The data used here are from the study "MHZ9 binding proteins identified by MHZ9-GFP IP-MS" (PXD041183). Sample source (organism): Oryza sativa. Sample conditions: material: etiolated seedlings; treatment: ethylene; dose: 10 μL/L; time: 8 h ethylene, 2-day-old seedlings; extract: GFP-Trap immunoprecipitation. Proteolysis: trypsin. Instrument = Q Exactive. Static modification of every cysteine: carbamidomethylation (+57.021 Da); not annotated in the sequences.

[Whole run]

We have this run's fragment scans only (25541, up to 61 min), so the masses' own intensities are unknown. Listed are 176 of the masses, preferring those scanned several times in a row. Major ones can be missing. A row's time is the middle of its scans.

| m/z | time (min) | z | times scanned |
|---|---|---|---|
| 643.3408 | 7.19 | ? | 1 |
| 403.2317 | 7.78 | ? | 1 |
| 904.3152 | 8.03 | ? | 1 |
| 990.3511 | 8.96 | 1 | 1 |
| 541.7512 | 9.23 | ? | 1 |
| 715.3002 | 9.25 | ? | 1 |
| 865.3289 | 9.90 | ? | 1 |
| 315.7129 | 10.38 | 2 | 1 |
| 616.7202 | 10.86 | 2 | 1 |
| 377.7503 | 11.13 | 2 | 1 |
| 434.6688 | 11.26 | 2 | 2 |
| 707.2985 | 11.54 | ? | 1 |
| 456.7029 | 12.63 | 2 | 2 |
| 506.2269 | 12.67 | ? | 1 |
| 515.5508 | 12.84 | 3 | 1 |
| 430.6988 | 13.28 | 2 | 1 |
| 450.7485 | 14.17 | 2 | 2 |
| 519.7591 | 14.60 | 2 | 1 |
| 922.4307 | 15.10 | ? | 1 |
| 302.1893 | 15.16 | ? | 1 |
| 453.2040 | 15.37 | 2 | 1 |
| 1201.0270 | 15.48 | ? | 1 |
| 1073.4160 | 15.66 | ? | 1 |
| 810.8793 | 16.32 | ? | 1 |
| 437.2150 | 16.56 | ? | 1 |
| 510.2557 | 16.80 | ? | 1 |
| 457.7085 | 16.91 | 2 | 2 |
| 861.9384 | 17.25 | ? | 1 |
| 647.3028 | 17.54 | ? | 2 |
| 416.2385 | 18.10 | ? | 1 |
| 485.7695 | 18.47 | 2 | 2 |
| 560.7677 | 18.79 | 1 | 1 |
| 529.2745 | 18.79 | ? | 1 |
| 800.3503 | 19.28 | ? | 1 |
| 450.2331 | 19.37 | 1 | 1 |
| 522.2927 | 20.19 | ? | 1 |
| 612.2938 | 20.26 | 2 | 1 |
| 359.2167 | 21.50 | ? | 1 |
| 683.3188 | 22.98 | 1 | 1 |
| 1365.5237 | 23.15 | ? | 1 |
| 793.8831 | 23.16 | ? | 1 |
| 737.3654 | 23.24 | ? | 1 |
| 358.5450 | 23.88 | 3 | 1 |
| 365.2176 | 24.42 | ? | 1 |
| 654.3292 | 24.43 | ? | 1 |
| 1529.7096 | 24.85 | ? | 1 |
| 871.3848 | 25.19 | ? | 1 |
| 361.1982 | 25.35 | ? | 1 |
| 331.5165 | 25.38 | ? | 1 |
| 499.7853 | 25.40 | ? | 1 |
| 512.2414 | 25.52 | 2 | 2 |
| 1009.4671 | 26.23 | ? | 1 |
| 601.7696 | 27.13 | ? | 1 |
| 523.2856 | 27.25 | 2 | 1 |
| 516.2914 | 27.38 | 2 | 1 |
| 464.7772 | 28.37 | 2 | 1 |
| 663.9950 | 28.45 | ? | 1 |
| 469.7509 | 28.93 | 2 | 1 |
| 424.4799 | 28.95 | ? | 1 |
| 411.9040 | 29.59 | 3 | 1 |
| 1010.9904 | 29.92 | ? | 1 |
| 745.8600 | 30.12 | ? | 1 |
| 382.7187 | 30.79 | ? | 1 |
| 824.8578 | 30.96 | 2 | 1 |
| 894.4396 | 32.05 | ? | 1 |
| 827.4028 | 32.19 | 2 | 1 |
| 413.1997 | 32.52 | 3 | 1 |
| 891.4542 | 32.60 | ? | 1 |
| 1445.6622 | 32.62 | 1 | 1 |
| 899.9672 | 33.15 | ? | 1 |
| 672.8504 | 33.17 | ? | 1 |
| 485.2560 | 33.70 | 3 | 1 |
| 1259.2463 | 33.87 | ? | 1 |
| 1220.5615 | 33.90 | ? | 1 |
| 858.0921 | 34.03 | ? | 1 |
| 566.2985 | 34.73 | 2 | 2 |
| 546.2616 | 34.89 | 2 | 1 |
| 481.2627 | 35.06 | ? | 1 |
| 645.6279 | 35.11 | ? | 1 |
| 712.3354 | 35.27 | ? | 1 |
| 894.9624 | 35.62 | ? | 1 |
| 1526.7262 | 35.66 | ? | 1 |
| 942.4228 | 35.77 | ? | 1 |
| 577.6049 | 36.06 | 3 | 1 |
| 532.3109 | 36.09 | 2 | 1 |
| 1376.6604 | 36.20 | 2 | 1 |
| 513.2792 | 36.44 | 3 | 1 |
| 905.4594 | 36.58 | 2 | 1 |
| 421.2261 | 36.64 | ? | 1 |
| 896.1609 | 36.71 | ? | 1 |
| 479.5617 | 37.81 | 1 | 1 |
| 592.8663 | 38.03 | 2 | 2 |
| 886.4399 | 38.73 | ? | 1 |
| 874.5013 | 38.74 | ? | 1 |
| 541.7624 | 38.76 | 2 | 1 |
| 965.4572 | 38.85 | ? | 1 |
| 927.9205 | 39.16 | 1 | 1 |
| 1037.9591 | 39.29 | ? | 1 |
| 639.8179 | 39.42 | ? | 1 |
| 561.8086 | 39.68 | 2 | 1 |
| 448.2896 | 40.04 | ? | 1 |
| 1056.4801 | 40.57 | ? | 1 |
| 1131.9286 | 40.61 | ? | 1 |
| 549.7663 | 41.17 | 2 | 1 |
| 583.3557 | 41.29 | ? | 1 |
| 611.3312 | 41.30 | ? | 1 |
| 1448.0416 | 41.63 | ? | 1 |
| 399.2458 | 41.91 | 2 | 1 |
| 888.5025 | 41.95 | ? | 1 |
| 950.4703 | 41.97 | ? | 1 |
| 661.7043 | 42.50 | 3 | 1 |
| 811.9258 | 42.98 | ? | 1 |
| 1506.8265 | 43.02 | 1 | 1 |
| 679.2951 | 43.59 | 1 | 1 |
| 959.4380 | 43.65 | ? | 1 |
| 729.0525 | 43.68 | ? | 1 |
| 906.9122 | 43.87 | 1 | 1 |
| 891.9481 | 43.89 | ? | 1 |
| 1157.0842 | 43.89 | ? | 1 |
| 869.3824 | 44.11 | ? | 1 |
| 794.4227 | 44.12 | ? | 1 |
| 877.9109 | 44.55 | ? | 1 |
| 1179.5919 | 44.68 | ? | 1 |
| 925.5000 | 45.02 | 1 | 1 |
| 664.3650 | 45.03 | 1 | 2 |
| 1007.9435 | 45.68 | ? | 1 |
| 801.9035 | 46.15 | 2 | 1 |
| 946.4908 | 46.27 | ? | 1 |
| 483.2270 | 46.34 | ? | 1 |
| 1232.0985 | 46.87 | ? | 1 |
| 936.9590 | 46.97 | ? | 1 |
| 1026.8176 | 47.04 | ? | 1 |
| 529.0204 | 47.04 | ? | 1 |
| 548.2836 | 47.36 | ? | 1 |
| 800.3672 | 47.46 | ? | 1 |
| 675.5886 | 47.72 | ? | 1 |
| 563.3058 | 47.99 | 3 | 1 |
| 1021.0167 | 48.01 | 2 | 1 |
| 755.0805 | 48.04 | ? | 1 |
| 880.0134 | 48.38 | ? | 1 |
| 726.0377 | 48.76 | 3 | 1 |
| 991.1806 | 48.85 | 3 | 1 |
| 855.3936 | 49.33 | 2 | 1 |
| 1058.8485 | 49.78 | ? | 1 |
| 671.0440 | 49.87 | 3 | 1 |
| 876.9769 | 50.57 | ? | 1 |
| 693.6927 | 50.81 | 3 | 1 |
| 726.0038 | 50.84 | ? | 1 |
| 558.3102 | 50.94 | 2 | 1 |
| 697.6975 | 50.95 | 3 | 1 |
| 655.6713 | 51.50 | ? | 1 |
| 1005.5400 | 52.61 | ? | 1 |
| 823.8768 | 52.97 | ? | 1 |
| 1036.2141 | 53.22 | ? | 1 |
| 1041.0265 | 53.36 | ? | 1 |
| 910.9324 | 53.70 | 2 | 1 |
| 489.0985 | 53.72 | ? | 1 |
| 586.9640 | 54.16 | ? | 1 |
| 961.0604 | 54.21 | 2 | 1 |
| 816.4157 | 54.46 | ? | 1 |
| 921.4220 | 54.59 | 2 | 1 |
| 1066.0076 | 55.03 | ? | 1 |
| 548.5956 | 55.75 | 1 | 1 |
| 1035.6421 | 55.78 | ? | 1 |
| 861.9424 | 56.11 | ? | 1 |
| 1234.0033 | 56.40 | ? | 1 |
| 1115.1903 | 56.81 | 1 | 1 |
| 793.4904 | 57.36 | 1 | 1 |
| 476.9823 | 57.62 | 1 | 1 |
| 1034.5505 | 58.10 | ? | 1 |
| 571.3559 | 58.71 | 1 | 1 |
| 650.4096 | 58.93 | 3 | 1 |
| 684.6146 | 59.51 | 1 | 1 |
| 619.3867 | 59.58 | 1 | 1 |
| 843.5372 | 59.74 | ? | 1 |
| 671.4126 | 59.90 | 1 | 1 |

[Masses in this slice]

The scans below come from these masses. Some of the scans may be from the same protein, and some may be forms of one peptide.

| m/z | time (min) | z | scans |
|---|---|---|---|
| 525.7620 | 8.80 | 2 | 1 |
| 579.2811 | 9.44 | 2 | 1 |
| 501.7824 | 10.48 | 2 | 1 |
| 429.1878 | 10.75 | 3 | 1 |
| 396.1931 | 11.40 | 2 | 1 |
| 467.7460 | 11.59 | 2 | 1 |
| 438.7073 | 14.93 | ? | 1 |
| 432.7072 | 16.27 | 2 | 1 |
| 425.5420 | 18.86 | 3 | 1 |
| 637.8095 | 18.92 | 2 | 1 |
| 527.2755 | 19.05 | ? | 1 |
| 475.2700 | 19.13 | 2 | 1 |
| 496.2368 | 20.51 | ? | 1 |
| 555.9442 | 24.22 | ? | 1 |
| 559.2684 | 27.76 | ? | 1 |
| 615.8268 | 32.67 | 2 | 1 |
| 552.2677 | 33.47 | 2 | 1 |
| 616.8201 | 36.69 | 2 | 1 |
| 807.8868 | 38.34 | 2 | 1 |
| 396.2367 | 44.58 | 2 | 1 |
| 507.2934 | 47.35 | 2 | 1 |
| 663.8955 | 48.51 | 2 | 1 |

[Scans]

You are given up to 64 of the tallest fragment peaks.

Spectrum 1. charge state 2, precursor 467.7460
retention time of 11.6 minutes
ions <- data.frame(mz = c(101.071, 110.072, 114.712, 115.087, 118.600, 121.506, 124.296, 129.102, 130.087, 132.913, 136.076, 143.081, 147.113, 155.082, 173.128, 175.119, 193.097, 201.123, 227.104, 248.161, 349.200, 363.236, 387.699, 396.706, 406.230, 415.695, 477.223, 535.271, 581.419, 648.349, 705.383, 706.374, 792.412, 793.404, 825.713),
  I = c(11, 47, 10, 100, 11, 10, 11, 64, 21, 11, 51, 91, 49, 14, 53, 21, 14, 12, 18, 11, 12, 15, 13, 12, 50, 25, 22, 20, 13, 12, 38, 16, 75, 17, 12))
Candidate peptides:
1. AASGIETGTK, high
Source protein: Os08g0427900 protein (Os08g0427900, Q0J5K6)
Assigned peaks: 147.113 -> y(1)+ | 248.161 -> y(2)+ | 406.230 -> y(4)+ | 535.271 -> y(5)+ | 648.349 -> y(6)+ | 705.383 -> y(7)+ | 792.412 -> y(8)+ | 396.706 -> y(8)++ | 143.081 -> b(2)+ | 129.102 -> y(1)-H2O+ | 130.087 -> y(1)-NH3+ | 387.699 -> y(8)-H2O++ | 115.087 -> a(2)+

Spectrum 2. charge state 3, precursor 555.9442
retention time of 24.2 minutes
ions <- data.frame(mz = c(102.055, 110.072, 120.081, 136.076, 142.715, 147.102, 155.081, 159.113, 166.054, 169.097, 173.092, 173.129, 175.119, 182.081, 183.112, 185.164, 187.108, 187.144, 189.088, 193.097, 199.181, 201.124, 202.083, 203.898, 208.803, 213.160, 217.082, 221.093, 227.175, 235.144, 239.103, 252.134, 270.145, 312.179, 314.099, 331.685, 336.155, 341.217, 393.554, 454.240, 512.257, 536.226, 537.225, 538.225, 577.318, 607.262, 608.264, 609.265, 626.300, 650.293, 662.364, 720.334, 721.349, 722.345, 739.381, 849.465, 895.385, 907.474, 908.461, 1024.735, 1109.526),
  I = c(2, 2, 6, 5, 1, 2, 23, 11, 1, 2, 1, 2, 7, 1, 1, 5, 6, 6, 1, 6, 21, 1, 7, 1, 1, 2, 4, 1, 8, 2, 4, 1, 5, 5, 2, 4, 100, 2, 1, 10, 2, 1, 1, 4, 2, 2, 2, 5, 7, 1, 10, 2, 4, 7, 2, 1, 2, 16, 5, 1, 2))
Candidate peptides:
1. IINSESDPALNAEHR, high
Source protein: Os11g0102600 protein (Os11g0102600, B9GBD0)
Assigned peaks: 175.119 -> y(1)+ | 312.179 -> y(2)+ | 512.257 -> y(4)+ | 626.300 -> y(5)+ | 739.381 -> y(6)+ | 907.474 -> y(8)+ | 454.240 -> y(8)++ | 1109.526 -> y(10)+ | 720.334 -> y(13)++ | 227.175 -> b(2)+ | 341.217 -> b(3)+ | 609.265 -> y(5)-NH3+ | 722.345 -> y(6)-NH3+ | 199.181 -> a(2)+ | 102.055 -> imm(E) | 110.072 -> imm(H)

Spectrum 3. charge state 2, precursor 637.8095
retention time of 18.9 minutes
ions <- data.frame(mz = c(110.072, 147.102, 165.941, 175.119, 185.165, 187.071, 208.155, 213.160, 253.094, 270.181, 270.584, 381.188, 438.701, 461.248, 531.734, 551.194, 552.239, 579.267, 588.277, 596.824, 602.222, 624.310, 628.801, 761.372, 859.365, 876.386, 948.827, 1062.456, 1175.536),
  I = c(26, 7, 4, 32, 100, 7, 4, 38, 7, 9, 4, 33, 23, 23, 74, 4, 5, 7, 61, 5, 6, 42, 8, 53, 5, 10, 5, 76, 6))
Candidate peptides:
1. VLGEDHYNTAR, high
Source protein: ATP synthase subunit beta, mitochondrial (ATPB, Q01859)
Assigned peaks: 175.119 -> y(1)+ | 461.248 -> y(4)+ | 624.310 -> y(5)+ | 761.372 -> y(6)+ | 381.188 -> y(6)++ | 876.386 -> y(7)+ | 438.701 -> y(7)++ | 1062.456 -> y(9)+ | 531.734 -> y(9)++ | 1175.536 -> y(10)+ | 588.277 -> y(10)++ | 213.160 -> b(2)+ | 270.181 -> b(3)+ | 859.365 -> y(7)-NH3+ | 579.267 -> y(10)-H2O++ | 185.165 -> a(2)+ | 628.801 -> parent-H2O++ | 187.071 -> int(GE) | 253.094 -> int(DH) | 110.072 -> imm(H)

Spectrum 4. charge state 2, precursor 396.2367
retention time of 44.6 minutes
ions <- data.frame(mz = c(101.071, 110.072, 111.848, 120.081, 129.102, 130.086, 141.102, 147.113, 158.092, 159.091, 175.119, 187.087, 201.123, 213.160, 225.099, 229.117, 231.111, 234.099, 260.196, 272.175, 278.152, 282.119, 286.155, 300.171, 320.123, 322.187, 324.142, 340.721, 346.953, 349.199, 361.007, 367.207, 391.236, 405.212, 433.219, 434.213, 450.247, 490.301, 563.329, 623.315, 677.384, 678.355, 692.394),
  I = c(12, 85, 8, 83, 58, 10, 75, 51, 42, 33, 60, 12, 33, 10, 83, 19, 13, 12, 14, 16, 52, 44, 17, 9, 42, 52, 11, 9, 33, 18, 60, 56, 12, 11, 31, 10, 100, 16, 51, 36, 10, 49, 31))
Candidate peptides: no reliable match

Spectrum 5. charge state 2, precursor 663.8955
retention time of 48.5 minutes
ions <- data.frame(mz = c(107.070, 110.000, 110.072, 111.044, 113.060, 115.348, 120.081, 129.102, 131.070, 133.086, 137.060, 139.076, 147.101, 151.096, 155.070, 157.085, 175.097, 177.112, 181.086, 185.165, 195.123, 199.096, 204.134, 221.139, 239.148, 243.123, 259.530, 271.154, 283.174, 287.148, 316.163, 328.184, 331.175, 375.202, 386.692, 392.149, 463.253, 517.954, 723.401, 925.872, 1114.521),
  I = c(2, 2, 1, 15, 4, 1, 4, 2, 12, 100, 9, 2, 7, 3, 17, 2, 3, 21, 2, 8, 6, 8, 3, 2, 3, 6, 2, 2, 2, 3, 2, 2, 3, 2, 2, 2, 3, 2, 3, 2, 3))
Candidate peptides: unidentified

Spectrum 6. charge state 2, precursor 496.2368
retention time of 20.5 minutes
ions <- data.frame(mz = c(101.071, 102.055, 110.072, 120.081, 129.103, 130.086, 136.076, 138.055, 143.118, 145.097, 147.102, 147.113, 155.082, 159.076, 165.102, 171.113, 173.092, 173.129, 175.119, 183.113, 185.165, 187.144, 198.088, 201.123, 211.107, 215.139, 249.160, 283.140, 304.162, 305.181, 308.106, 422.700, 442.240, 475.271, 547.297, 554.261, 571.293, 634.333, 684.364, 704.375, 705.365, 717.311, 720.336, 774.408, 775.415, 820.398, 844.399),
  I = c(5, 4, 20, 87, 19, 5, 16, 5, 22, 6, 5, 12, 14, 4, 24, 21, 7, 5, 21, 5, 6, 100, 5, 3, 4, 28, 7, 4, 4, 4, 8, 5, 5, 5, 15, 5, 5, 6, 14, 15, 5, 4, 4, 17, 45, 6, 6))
Candidate peptides:
1. FCLEHGTK, high
Source protein: Glycoside hydrolase 123 catalytic domain-containing protein (OsJ_24889, B9FY40)
Assigned peaks: 147.113 -> y(1)+ | 305.181 -> y(3)+ | 442.240 -> y(4)+ | 571.293 -> y(5)+ | 684.364 -> y(6)+ | 844.399 -> y(7)+ | 422.700 -> y(7)++ | 308.106 -> b(2)+ | 129.103 -> y(1)-H2O+ | 130.086 -> y(1)-NH3+ | 554.261 -> y(5)-NH3+ | 102.055 -> imm(E) | 110.072 -> imm(H) | 120.081 -> imm(F)

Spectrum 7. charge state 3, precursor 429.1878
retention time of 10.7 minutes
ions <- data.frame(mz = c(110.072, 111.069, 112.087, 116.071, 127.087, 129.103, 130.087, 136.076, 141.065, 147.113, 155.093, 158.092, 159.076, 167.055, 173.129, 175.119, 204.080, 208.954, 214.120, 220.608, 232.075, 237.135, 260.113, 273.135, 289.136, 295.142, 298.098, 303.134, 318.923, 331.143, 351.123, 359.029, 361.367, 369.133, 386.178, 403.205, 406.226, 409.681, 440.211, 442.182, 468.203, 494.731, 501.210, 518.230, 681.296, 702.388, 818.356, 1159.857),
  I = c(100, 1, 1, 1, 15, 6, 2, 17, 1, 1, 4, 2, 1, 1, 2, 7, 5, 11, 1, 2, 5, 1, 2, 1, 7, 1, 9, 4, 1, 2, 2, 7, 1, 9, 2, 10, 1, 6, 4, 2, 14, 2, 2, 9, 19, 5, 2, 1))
Candidate peptides:
1. HCAVHYDNNR, high
Source protein: DIP2 protein (P0624H09.7-1, B9FSK8)
Assigned peaks: 175.119 -> y(1)+ | 403.205 -> y(3)+ | 518.230 -> y(4)+ | 681.296 -> y(5)+ | 818.356 -> y(6)+ | 409.681 -> y(6)++ | 494.731 -> y(8)++ | 298.098 -> b(2)+ | 369.133 -> b(3)+ | 468.203 -> b(4)+ | 303.134 -> b(5)++ | 442.182 -> b(7)++ | 158.092 -> y(1)-NH3+ | 386.178 -> y(3)-NH3+ | 501.210 -> y(4)-NH3+ | 351.123 -> b(3)-H2O+ | 440.211 -> a(4)+ | 204.080 -> int(CA-CO) | 232.075 -> int(CA) | 237.135 -> int(VH) | 331.143 -> int(CAV) | 110.072 -> imm(H) | 112.087 -> imm(R-NH3) | 136.076 -> imm(Y)

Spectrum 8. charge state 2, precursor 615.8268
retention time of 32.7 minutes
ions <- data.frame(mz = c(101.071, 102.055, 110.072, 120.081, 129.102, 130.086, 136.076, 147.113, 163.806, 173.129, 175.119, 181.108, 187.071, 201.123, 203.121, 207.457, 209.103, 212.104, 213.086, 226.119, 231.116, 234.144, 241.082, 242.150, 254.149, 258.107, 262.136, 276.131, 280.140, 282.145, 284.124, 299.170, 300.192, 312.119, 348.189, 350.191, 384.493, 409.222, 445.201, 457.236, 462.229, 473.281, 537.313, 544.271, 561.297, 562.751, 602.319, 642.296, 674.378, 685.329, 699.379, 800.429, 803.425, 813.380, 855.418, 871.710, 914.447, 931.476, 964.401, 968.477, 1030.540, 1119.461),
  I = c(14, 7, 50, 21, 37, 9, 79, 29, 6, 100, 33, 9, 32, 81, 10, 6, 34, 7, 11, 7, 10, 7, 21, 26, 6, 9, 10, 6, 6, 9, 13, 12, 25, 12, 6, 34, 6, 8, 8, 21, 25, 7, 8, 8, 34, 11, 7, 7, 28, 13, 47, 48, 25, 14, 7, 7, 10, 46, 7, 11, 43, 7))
Candidate peptides:
1. TVVMTPEIGQR, high
Source protein: Os08g0427900 protein (Os08g0427900, Q0J5K6)
Assigned peaks: 175.119 -> y(1)+ | 473.281 -> y(4)+ | 602.319 -> y(5)+ | 699.379 -> y(6)+ | 350.191 -> y(6)++ | 800.429 -> y(7)+ | 931.476 -> y(8)+ | 1030.540 -> y(9)+ | 201.123 -> b(2)+ | 300.192 -> b(3)+ | 914.447 -> y(8)-NH3+ | 457.236 -> y(8)-H2O++ | 173.129 -> a(2)+ | 299.170 -> int(IGQ) | 101.071 -> imm(Q) | 102.055 -> imm(E)

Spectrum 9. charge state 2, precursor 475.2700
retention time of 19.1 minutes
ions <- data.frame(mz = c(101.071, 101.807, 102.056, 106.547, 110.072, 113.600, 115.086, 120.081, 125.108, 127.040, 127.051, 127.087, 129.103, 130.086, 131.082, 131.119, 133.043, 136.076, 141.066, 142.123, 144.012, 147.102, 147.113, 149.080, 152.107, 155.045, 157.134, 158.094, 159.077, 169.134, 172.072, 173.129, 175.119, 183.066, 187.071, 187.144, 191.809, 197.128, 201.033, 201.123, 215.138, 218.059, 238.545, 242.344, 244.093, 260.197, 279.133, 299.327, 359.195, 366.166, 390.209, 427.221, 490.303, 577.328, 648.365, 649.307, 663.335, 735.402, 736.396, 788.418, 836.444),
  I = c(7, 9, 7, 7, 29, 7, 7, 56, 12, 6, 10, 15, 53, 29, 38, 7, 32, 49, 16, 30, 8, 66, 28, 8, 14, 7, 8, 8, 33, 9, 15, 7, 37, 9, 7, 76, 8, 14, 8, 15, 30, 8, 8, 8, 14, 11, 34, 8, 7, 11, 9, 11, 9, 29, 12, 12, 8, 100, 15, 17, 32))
Candidate peptides:
1. LTSASTTLR, fairly high
Source protein: Glycoside hydrolase 123 catalytic domain-containing protein (OsJ_24889, B9FY40)
Assigned peaks: 175.119 -> y(1)+ | 490.303 -> y(4)+ | 577.328 -> y(5)+ | 648.365 -> y(6)+ | 735.402 -> y(7)+ | 836.444 -> y(8)+ | 215.138 -> b(2)+ | 158.094 -> y(1)-NH3+ | 359.195 -> y(7)-H2O++ | 197.128 -> b(2)-H2O+ | 187.144 -> a(2)+

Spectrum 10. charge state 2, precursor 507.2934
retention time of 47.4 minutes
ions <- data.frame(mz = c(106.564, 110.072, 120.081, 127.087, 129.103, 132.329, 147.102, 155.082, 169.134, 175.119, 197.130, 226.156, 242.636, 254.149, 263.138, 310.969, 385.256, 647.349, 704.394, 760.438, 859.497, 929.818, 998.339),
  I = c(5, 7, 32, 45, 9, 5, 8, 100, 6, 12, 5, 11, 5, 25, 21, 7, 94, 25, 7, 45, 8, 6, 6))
Candidate peptides:
1. GPVIFDPLR, fairly high
Source protein: Uroporphyrinogen decarboxylase 2, chloroplastic (Os03g0337600, Q10LR9)
Assigned peaks: 175.119 -> y(1)+ | 385.256 -> y(3)+ | 647.349 -> y(5)+ | 760.438 -> y(6)+ | 859.497 -> y(7)+ | 155.082 -> b(2)+ | 254.149 -> b(3)+ | 127.087 -> a(2)+ | 226.156 -> a(3)+ | 169.134 -> int(PV-CO) | 197.130 -> int(PV) | 120.081 -> imm(F)

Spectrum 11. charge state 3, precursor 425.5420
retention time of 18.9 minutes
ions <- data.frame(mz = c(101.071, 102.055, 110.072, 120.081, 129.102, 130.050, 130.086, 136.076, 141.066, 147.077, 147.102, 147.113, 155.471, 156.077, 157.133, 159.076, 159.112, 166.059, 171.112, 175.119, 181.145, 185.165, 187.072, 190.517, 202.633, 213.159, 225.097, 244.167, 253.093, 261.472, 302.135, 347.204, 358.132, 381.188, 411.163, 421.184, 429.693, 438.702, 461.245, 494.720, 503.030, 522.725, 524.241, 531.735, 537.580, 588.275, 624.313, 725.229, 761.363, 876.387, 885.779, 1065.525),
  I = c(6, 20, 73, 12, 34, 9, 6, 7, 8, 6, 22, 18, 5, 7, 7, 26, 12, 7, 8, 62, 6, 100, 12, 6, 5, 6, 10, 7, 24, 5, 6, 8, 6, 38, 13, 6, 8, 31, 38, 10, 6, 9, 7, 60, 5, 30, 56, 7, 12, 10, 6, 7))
Same neutral mass as scan 3, in a different charge state and at about the same time. Recurring here: that scan's y(4)+, y(5)+, y(6)+, y(6)++, y(7)+, y(7)++, y(9)++ and y(10)++.
Candidate peptides:
1. VLGEDHYNTAR, high
Source protein: ATP synthase subunit beta, mitochondrial (ATPB, Q01859)
Assigned peaks: 175.119 -> y(1)+ | 347.204 -> y(3)+ | 461.245 -> y(4)+ | 624.313 -> y(5)+ | 761.363 -> y(6)+ | 381.188 -> y(6)++ | 876.387 -> y(7)+ | 438.702 -> y(7)++ | 531.735 -> y(9)++ | 588.275 -> y(10)++ | 213.159 -> b(2)+ | 429.693 -> y(7)-H2O++ | 522.725 -> y(9)-H2O++ | 185.165 -> a(2)+ | 159.076 -> int(GE-CO) | 171.112 -> int(LG) | 187.072 -> int(GE) | 225.097 -> int(DH-CO) | 253.093 -> int(DH) | 102.055 -> imm(E) | 110.072 -> imm(H) | 136.076 -> imm(Y)

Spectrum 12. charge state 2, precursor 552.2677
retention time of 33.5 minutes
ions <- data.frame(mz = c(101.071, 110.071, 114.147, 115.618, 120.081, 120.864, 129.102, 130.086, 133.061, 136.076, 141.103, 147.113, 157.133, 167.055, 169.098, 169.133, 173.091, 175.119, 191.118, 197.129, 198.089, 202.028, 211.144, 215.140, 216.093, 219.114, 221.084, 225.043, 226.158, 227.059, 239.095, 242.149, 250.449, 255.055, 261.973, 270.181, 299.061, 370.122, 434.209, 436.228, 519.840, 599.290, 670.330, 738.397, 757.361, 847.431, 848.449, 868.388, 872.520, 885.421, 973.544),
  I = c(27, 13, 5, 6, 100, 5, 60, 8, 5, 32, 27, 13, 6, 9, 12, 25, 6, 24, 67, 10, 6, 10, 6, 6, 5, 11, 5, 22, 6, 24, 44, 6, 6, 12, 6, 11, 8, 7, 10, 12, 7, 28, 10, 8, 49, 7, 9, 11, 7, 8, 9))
Candidate peptides:
1. AFQSAYFNR, high
Source protein: Probable aquaporin PIP2-1 (PIP2-1, Q8H5N9)
Assigned peaks: 175.119 -> y(1)+ | 436.228 -> y(3)+ | 599.290 -> y(4)+ | 670.330 -> y(5)+ | 757.361 -> y(6)+ | 885.421 -> y(7)+ | 219.114 -> b(2)+ | 434.209 -> b(4)+ | 868.388 -> y(7)-NH3+ | 191.118 -> a(2)+ | 101.071 -> imm(Q) | 120.081 -> imm(F) | 136.076 -> imm(Y)

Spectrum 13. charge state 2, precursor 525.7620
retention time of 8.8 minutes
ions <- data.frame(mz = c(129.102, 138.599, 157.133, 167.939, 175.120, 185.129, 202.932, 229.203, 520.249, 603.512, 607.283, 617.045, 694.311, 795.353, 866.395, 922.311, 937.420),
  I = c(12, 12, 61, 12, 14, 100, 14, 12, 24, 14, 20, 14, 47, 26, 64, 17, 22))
Candidate peptides:
1. IAATSSGGGSSR, high
Source protein: Os01g0139200 protein (Os01g0139200, A0A9K3Y8D8)
Assigned peaks: 175.120 -> y(1)+ | 520.249 -> y(6)+ | 607.283 -> y(7)+ | 694.311 -> y(8)+ | 795.353 -> y(9)+ | 866.395 -> y(10)+ | 937.420 -> y(11)+ | 185.129 -> b(2)+ | 157.133 -> a(2)+

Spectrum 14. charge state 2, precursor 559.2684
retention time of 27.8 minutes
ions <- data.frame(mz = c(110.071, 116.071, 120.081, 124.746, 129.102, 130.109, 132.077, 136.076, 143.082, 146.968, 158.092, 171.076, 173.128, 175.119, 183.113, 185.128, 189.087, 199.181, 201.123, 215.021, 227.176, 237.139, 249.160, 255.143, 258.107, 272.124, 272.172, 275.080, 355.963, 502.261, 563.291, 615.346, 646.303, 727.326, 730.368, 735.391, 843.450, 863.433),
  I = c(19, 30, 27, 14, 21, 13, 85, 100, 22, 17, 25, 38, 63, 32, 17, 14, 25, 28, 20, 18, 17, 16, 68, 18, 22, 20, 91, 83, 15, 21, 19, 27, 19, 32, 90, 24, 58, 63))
Candidate peptides:
1. NCIDITEPR, high
Source protein: Glycoside hydrolase 123 catalytic domain-containing protein (OsJ_24889, B9FY40)
Assigned peaks: 175.119 -> y(1)+ | 272.172 -> y(2)+ | 502.261 -> y(4)+ | 615.346 -> y(5)+ | 730.368 -> y(6)+ | 843.450 -> y(7)+ | 275.080 -> b(2)+ | 158.092 -> y(1)-NH3+ | 255.143 -> y(2)-NH3+

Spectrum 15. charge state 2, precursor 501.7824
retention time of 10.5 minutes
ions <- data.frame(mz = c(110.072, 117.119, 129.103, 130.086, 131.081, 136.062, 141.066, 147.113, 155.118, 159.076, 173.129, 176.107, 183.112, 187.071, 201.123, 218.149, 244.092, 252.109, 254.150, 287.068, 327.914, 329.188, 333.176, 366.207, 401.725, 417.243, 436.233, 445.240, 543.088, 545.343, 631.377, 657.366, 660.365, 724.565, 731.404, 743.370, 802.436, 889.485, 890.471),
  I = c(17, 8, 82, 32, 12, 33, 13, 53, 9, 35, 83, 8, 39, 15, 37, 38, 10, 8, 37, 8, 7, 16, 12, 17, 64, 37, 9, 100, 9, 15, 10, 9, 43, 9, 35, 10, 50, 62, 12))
Candidate peptides:
1. LSALERDAK, fairly high
Source protein: J domain-containing protein (OsJ_01259, B9EV60)
Assigned peaks: 147.113 -> y(1)+ | 218.149 -> y(2)+ | 333.176 -> y(3)+ | 731.404 -> y(6)+ | 366.207 -> y(6)++ | 802.436 -> y(7)+ | 401.725 -> y(7)++ | 445.240 -> y(8)++ | 201.123 -> b(2)+ | 129.103 -> y(1)-H2O+ | 130.086 -> y(1)-NH3+ | 436.233 -> y(8)-H2O++ | 183.112 -> b(2)-H2O+ | 254.150 -> b(3)-H2O+ | 173.129 -> a(2)+ | 131.081 -> int(SA-CO) | 141.066 -> int(SA-H2O) | 159.076 -> int(SA) | 187.071 -> int(DA)

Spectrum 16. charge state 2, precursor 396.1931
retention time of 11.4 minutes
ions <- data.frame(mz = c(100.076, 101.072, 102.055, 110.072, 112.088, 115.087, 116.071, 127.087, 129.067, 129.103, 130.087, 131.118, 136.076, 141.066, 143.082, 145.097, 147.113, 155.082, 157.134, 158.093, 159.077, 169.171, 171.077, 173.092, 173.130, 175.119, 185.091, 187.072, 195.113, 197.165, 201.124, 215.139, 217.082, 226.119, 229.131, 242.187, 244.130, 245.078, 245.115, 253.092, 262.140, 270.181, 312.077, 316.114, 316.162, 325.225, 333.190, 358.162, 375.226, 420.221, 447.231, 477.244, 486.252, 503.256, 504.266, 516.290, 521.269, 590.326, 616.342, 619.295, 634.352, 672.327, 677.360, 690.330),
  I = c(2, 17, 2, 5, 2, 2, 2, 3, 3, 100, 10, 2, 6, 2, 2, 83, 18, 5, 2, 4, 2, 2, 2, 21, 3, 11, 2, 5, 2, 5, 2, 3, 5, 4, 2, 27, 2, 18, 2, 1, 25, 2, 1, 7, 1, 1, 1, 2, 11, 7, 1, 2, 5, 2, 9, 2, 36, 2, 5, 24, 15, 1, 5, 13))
Candidate peptides:
1. TADELDK, high
Source protein: Os08g0427900 protein (Os08g0427900, Q0J5K6)
Assigned peaks: 147.113 -> y(1)+ | 262.140 -> y(2)+ | 375.226 -> y(3)+ | 504.266 -> y(4)+ | 619.295 -> y(5)+ | 690.330 -> y(6)+ | 173.092 -> b(2)+ | 129.103 -> y(1)-H2O+ | 130.087 -> y(1)-NH3+ | 244.130 -> y(2)-H2O+ | 245.115 -> y(2)-NH3+ | 486.252 -> y(4)-H2O+ | 672.327 -> y(6)-H2O+ | 155.082 -> b(2)-H2O+ | 145.097 -> a(2)+ | 159.077 -> int(AD-CO) | 187.072 -> int(AD) | 217.082 -> int(DE-CO) | 245.078 -> int(DE) | 316.114 -> int(ADE) | 358.162 -> int(DEL) | 102.055 -> imm(E)

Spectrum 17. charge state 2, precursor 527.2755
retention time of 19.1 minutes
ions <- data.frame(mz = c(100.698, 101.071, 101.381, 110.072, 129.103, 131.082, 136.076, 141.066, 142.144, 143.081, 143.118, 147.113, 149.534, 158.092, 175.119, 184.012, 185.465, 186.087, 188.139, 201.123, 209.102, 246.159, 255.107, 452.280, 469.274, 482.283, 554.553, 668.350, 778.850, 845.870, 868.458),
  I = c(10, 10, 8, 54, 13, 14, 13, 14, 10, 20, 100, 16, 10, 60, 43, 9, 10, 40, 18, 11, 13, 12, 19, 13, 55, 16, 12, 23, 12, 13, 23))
Candidate peptides:
1. NASLADVHAR, high
Source protein: Os01g0139200 protein (Os01g0139200, A0A9K3Y8D8)
Assigned peaks: 175.119 -> y(1)+ | 246.159 -> y(2)+ | 482.283 -> y(4)+ | 668.350 -> y(6)+ | 868.458 -> y(8)+ | 186.087 -> b(2)+ | 255.107 -> b(3)-H2O+ | 158.092 -> a(2)+ | 201.123 -> int(SL) | 209.102 -> int(HA) | 110.072 -> imm(H)

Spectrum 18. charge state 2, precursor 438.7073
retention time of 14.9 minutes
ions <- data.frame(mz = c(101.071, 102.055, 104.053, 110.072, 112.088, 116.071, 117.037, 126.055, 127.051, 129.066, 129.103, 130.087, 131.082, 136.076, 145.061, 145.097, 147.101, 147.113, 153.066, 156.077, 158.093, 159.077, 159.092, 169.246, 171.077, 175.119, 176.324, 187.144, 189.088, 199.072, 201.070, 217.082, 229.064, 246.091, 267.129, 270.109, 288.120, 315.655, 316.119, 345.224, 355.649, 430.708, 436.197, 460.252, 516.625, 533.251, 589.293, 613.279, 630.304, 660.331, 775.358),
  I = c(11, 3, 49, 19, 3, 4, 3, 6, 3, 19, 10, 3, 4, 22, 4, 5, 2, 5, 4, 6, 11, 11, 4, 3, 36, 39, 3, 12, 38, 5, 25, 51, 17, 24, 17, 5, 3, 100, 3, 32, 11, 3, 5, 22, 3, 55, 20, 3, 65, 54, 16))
Candidate peptides:
1. TDAEDGLR, high
Source protein: Os10g0456500 protein (Os10g0456500, Q0IX96)
Assigned peaks: 175.119 -> y(1)+ | 345.224 -> y(3)+ | 460.252 -> y(4)+ | 589.293 -> y(5)+ | 660.331 -> y(6)+ | 775.358 -> y(7)+ | 217.082 -> b(2)+ | 288.120 -> b(3)+ | 158.093 -> y(1)-NH3+ | 199.072 -> b(2)-H2O+ | 270.109 -> b(3)-H2O+ | 189.088 -> a(2)+ | 102.055 -> imm(E) | 112.088 -> imm(R-NH3)

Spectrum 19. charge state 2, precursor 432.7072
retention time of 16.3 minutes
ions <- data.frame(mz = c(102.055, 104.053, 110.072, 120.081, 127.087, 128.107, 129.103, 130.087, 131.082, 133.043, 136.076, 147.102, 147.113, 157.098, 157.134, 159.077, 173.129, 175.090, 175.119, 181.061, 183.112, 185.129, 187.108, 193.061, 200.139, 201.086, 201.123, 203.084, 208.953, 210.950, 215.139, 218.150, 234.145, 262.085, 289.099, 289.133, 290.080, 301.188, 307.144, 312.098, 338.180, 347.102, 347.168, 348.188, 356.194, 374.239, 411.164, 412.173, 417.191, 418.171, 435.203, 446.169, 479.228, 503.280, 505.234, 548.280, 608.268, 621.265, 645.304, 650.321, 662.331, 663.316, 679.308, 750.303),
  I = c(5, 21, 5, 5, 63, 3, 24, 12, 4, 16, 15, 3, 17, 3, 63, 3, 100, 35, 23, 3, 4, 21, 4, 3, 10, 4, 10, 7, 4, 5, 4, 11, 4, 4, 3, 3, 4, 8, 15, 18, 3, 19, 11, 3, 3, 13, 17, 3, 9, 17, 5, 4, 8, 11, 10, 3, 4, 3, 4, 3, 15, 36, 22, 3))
Candidate peptides:
1. AMNIQCK, high
Source protein: Os07g0114300 protein (OJ1513_F02.133, Q0D908)
Assigned peaks: 147.113 -> y(1)+ | 307.144 -> y(2)+ | 435.203 -> y(3)+ | 662.331 -> y(5)+ | 203.084 -> b(2)+ | 129.103 -> y(1)-H2O+ | 130.087 -> y(1)-NH3+ | 417.191 -> y(3)-H2O+ | 645.304 -> y(5)-NH3+ | 175.090 -> a(2)+ | 289.133 -> a(3)+ | 104.053 -> imm(M) | 133.043 -> imm(C(cam))

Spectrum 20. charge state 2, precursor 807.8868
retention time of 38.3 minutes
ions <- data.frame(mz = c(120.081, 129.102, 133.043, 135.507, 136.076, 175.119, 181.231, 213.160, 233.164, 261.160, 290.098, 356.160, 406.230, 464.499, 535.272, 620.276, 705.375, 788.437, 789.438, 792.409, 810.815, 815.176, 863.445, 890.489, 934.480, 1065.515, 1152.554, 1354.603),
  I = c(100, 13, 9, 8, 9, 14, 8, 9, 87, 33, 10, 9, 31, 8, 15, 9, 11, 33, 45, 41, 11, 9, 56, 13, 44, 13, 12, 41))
Against scan 1, the neutral mass is about 680.28 Da heavier. Recurring here: that scan's y(4)+, y(5)+, y(7)+ and y(8)+.
Candidate peptides:
1. LFSDSMAASGIETGTK, high
Source protein: Os08g0427900 protein (Os08g0427900, Q0J5K6)
Assigned peaks: 406.230 -> y(4)+ | 535.272 -> y(5)+ | 705.375 -> y(7)+ | 792.409 -> y(8)+ | 863.445 -> y(9)+ | 934.480 -> y(10)+ | 1065.515 -> y(11)+ | 1152.554 -> y(12)+ | 1354.603 -> y(14)+ | 261.160 -> b(2)+ | 129.102 -> y(1)-H2O+ | 233.164 -> a(2)+ | 290.098 -> int(SDS) | 120.081 -> imm(F)

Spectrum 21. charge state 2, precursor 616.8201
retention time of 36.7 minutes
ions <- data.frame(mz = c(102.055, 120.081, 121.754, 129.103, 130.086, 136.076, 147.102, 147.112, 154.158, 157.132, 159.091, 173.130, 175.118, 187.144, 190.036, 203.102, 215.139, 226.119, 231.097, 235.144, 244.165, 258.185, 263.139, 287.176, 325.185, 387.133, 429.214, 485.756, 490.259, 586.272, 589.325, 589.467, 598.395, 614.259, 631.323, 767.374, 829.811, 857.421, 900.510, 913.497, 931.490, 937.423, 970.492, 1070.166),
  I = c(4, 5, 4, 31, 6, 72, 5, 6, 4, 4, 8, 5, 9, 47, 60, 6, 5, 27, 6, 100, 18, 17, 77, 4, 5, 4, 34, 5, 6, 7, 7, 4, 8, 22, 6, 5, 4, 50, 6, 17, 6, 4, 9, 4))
Candidate peptides:
1. VYLPECNLPK, high
Source protein: Os11g0102600 protein (Os11g0102600, B9GBD0)
Assigned peaks: 147.112 -> y(1)+ | 244.165 -> y(2)+ | 631.323 -> y(5)+ | 857.421 -> y(7)+ | 429.214 -> y(7)++ | 970.492 -> y(8)+ | 485.756 -> y(8)++ | 263.139 -> b(2)+ | 129.103 -> y(1)-H2O+ | 130.086 -> y(1)-NH3+ | 235.144 -> a(2)+ | 325.185 -> int(NLP) | 387.133 -> int(PEC) | 614.259 -> int(PECNL) | 102.055 -> imm(E) | 136.076 -> imm(Y)

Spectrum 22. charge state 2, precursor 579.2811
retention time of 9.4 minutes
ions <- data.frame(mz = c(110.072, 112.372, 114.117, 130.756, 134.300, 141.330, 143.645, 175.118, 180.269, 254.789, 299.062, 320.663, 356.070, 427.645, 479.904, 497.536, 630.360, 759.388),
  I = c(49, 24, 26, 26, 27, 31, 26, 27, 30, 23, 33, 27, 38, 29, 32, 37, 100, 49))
Candidate peptides:
1. SSSHEPVASTR, medium
Source protein: Glycoside hydrolase 123 catalytic domain-containing protein (OsJ_24889, B9FY40), if the peptide is right
Assigned peaks: 175.118 -> y(1)+ | 630.360 -> y(6)+ | 759.388 -> y(7)+ | 110.072 -> imm(H)

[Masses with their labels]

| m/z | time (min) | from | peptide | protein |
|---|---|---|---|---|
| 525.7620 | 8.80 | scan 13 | IAATSSGGGSSR | Os01g0139200 protein (A0A9K3Y8D8) |
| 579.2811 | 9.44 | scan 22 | SSSHEPVASTR (uncertain) | Glycoside hydrolase 123 catalytic domain-containing protein (B9FY40), if the peptide is right |
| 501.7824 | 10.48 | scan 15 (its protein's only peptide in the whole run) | LSALERDAK | J domain-containing protein (B9EV60) (rests on one peptide) |
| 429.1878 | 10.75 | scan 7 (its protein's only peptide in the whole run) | HCAVHYDNNR | DIP2 protein (B9FSK8) (rests on one peptide) |
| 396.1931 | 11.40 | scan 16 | TADELDK | Os08g0427900 protein (Q0J5K6) |
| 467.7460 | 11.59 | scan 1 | AASGIETGTK | Os08g0427900 protein (Q0J5K6) |
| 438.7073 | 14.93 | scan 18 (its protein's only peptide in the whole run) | TDAEDGLR | Os10g0456500 protein (Q0IX96) (rests on one peptide) |
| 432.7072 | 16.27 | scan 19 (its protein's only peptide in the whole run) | AMNIQCK | Os07g0114300 protein (Q0D908) (rests on one peptide) |
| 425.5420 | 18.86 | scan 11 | VLGEDHYNTAR | ATPB |
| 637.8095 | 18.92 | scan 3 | VLGEDHYNTAR | ATPB |
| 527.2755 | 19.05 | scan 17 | NASLADVHAR | Os01g0139200 protein (A0A9K3Y8D8) |
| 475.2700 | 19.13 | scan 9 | LTSASTTLR | Glycoside hydrolase 123 catalytic domain-containing protein (B9FY40) |
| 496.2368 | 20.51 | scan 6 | FCLEHGTK | Glycoside hydrolase 123 catalytic domain-containing protein (B9FY40) |
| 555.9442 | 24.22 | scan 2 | IINSESDPALNAEHR | Os11g0102600 protein (B9GBD0) |
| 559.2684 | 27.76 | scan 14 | NCIDITEPR | Glycoside hydrolase 123 catalytic domain-containing protein (B9FY40) |
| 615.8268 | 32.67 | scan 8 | TVVMTPEIGQR | Os08g0427900 protein (Q0J5K6) |
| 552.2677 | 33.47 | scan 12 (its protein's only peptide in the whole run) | AFQSAYFNR | PIP2-1 (rests on one peptide) |
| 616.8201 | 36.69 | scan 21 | VYLPECNLPK | Os11g0102600 protein (B9GBD0) |
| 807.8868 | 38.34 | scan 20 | LFSDSMAASGIETGTK | Os08g0427900 protein (Q0J5K6) |
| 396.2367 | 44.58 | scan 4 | no label | - |
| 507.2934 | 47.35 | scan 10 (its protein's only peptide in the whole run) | GPVIFDPLR | Os03g0337600 (rests on one peptide) |
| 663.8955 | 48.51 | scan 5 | no label | - |

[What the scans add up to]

- Scans 1, 8, 16 and 20: 4 peptides of Os08g0427900 protein (Os08g0427900, Q0J5K6). These scans cover residues 76-91, 190-200 and 267-273 of its 286 residues.
- Scans 2 and 21: 2 peptides of Os11g0102600 protein (Os11g0102600, B9GBD0). These scans cover residues 96-105 and 158-172 of its 259 residues.
- Scans 6, 9 and 14: 3 peptides of Glycoside hydrolase 123 catalytic domain-containing protein (OsJ_24889, B9FY40). These scans cover residues 220-228, 240-248 and 313-320 of its 709 residues. Scan 22 may belong here too.
- Scans 13 and 17: 2 peptides of Os01g0139200 protein (Os01g0139200, A0A9K3Y8D8). These scans cover residues 90-99 and 143-154 of its 671 residues.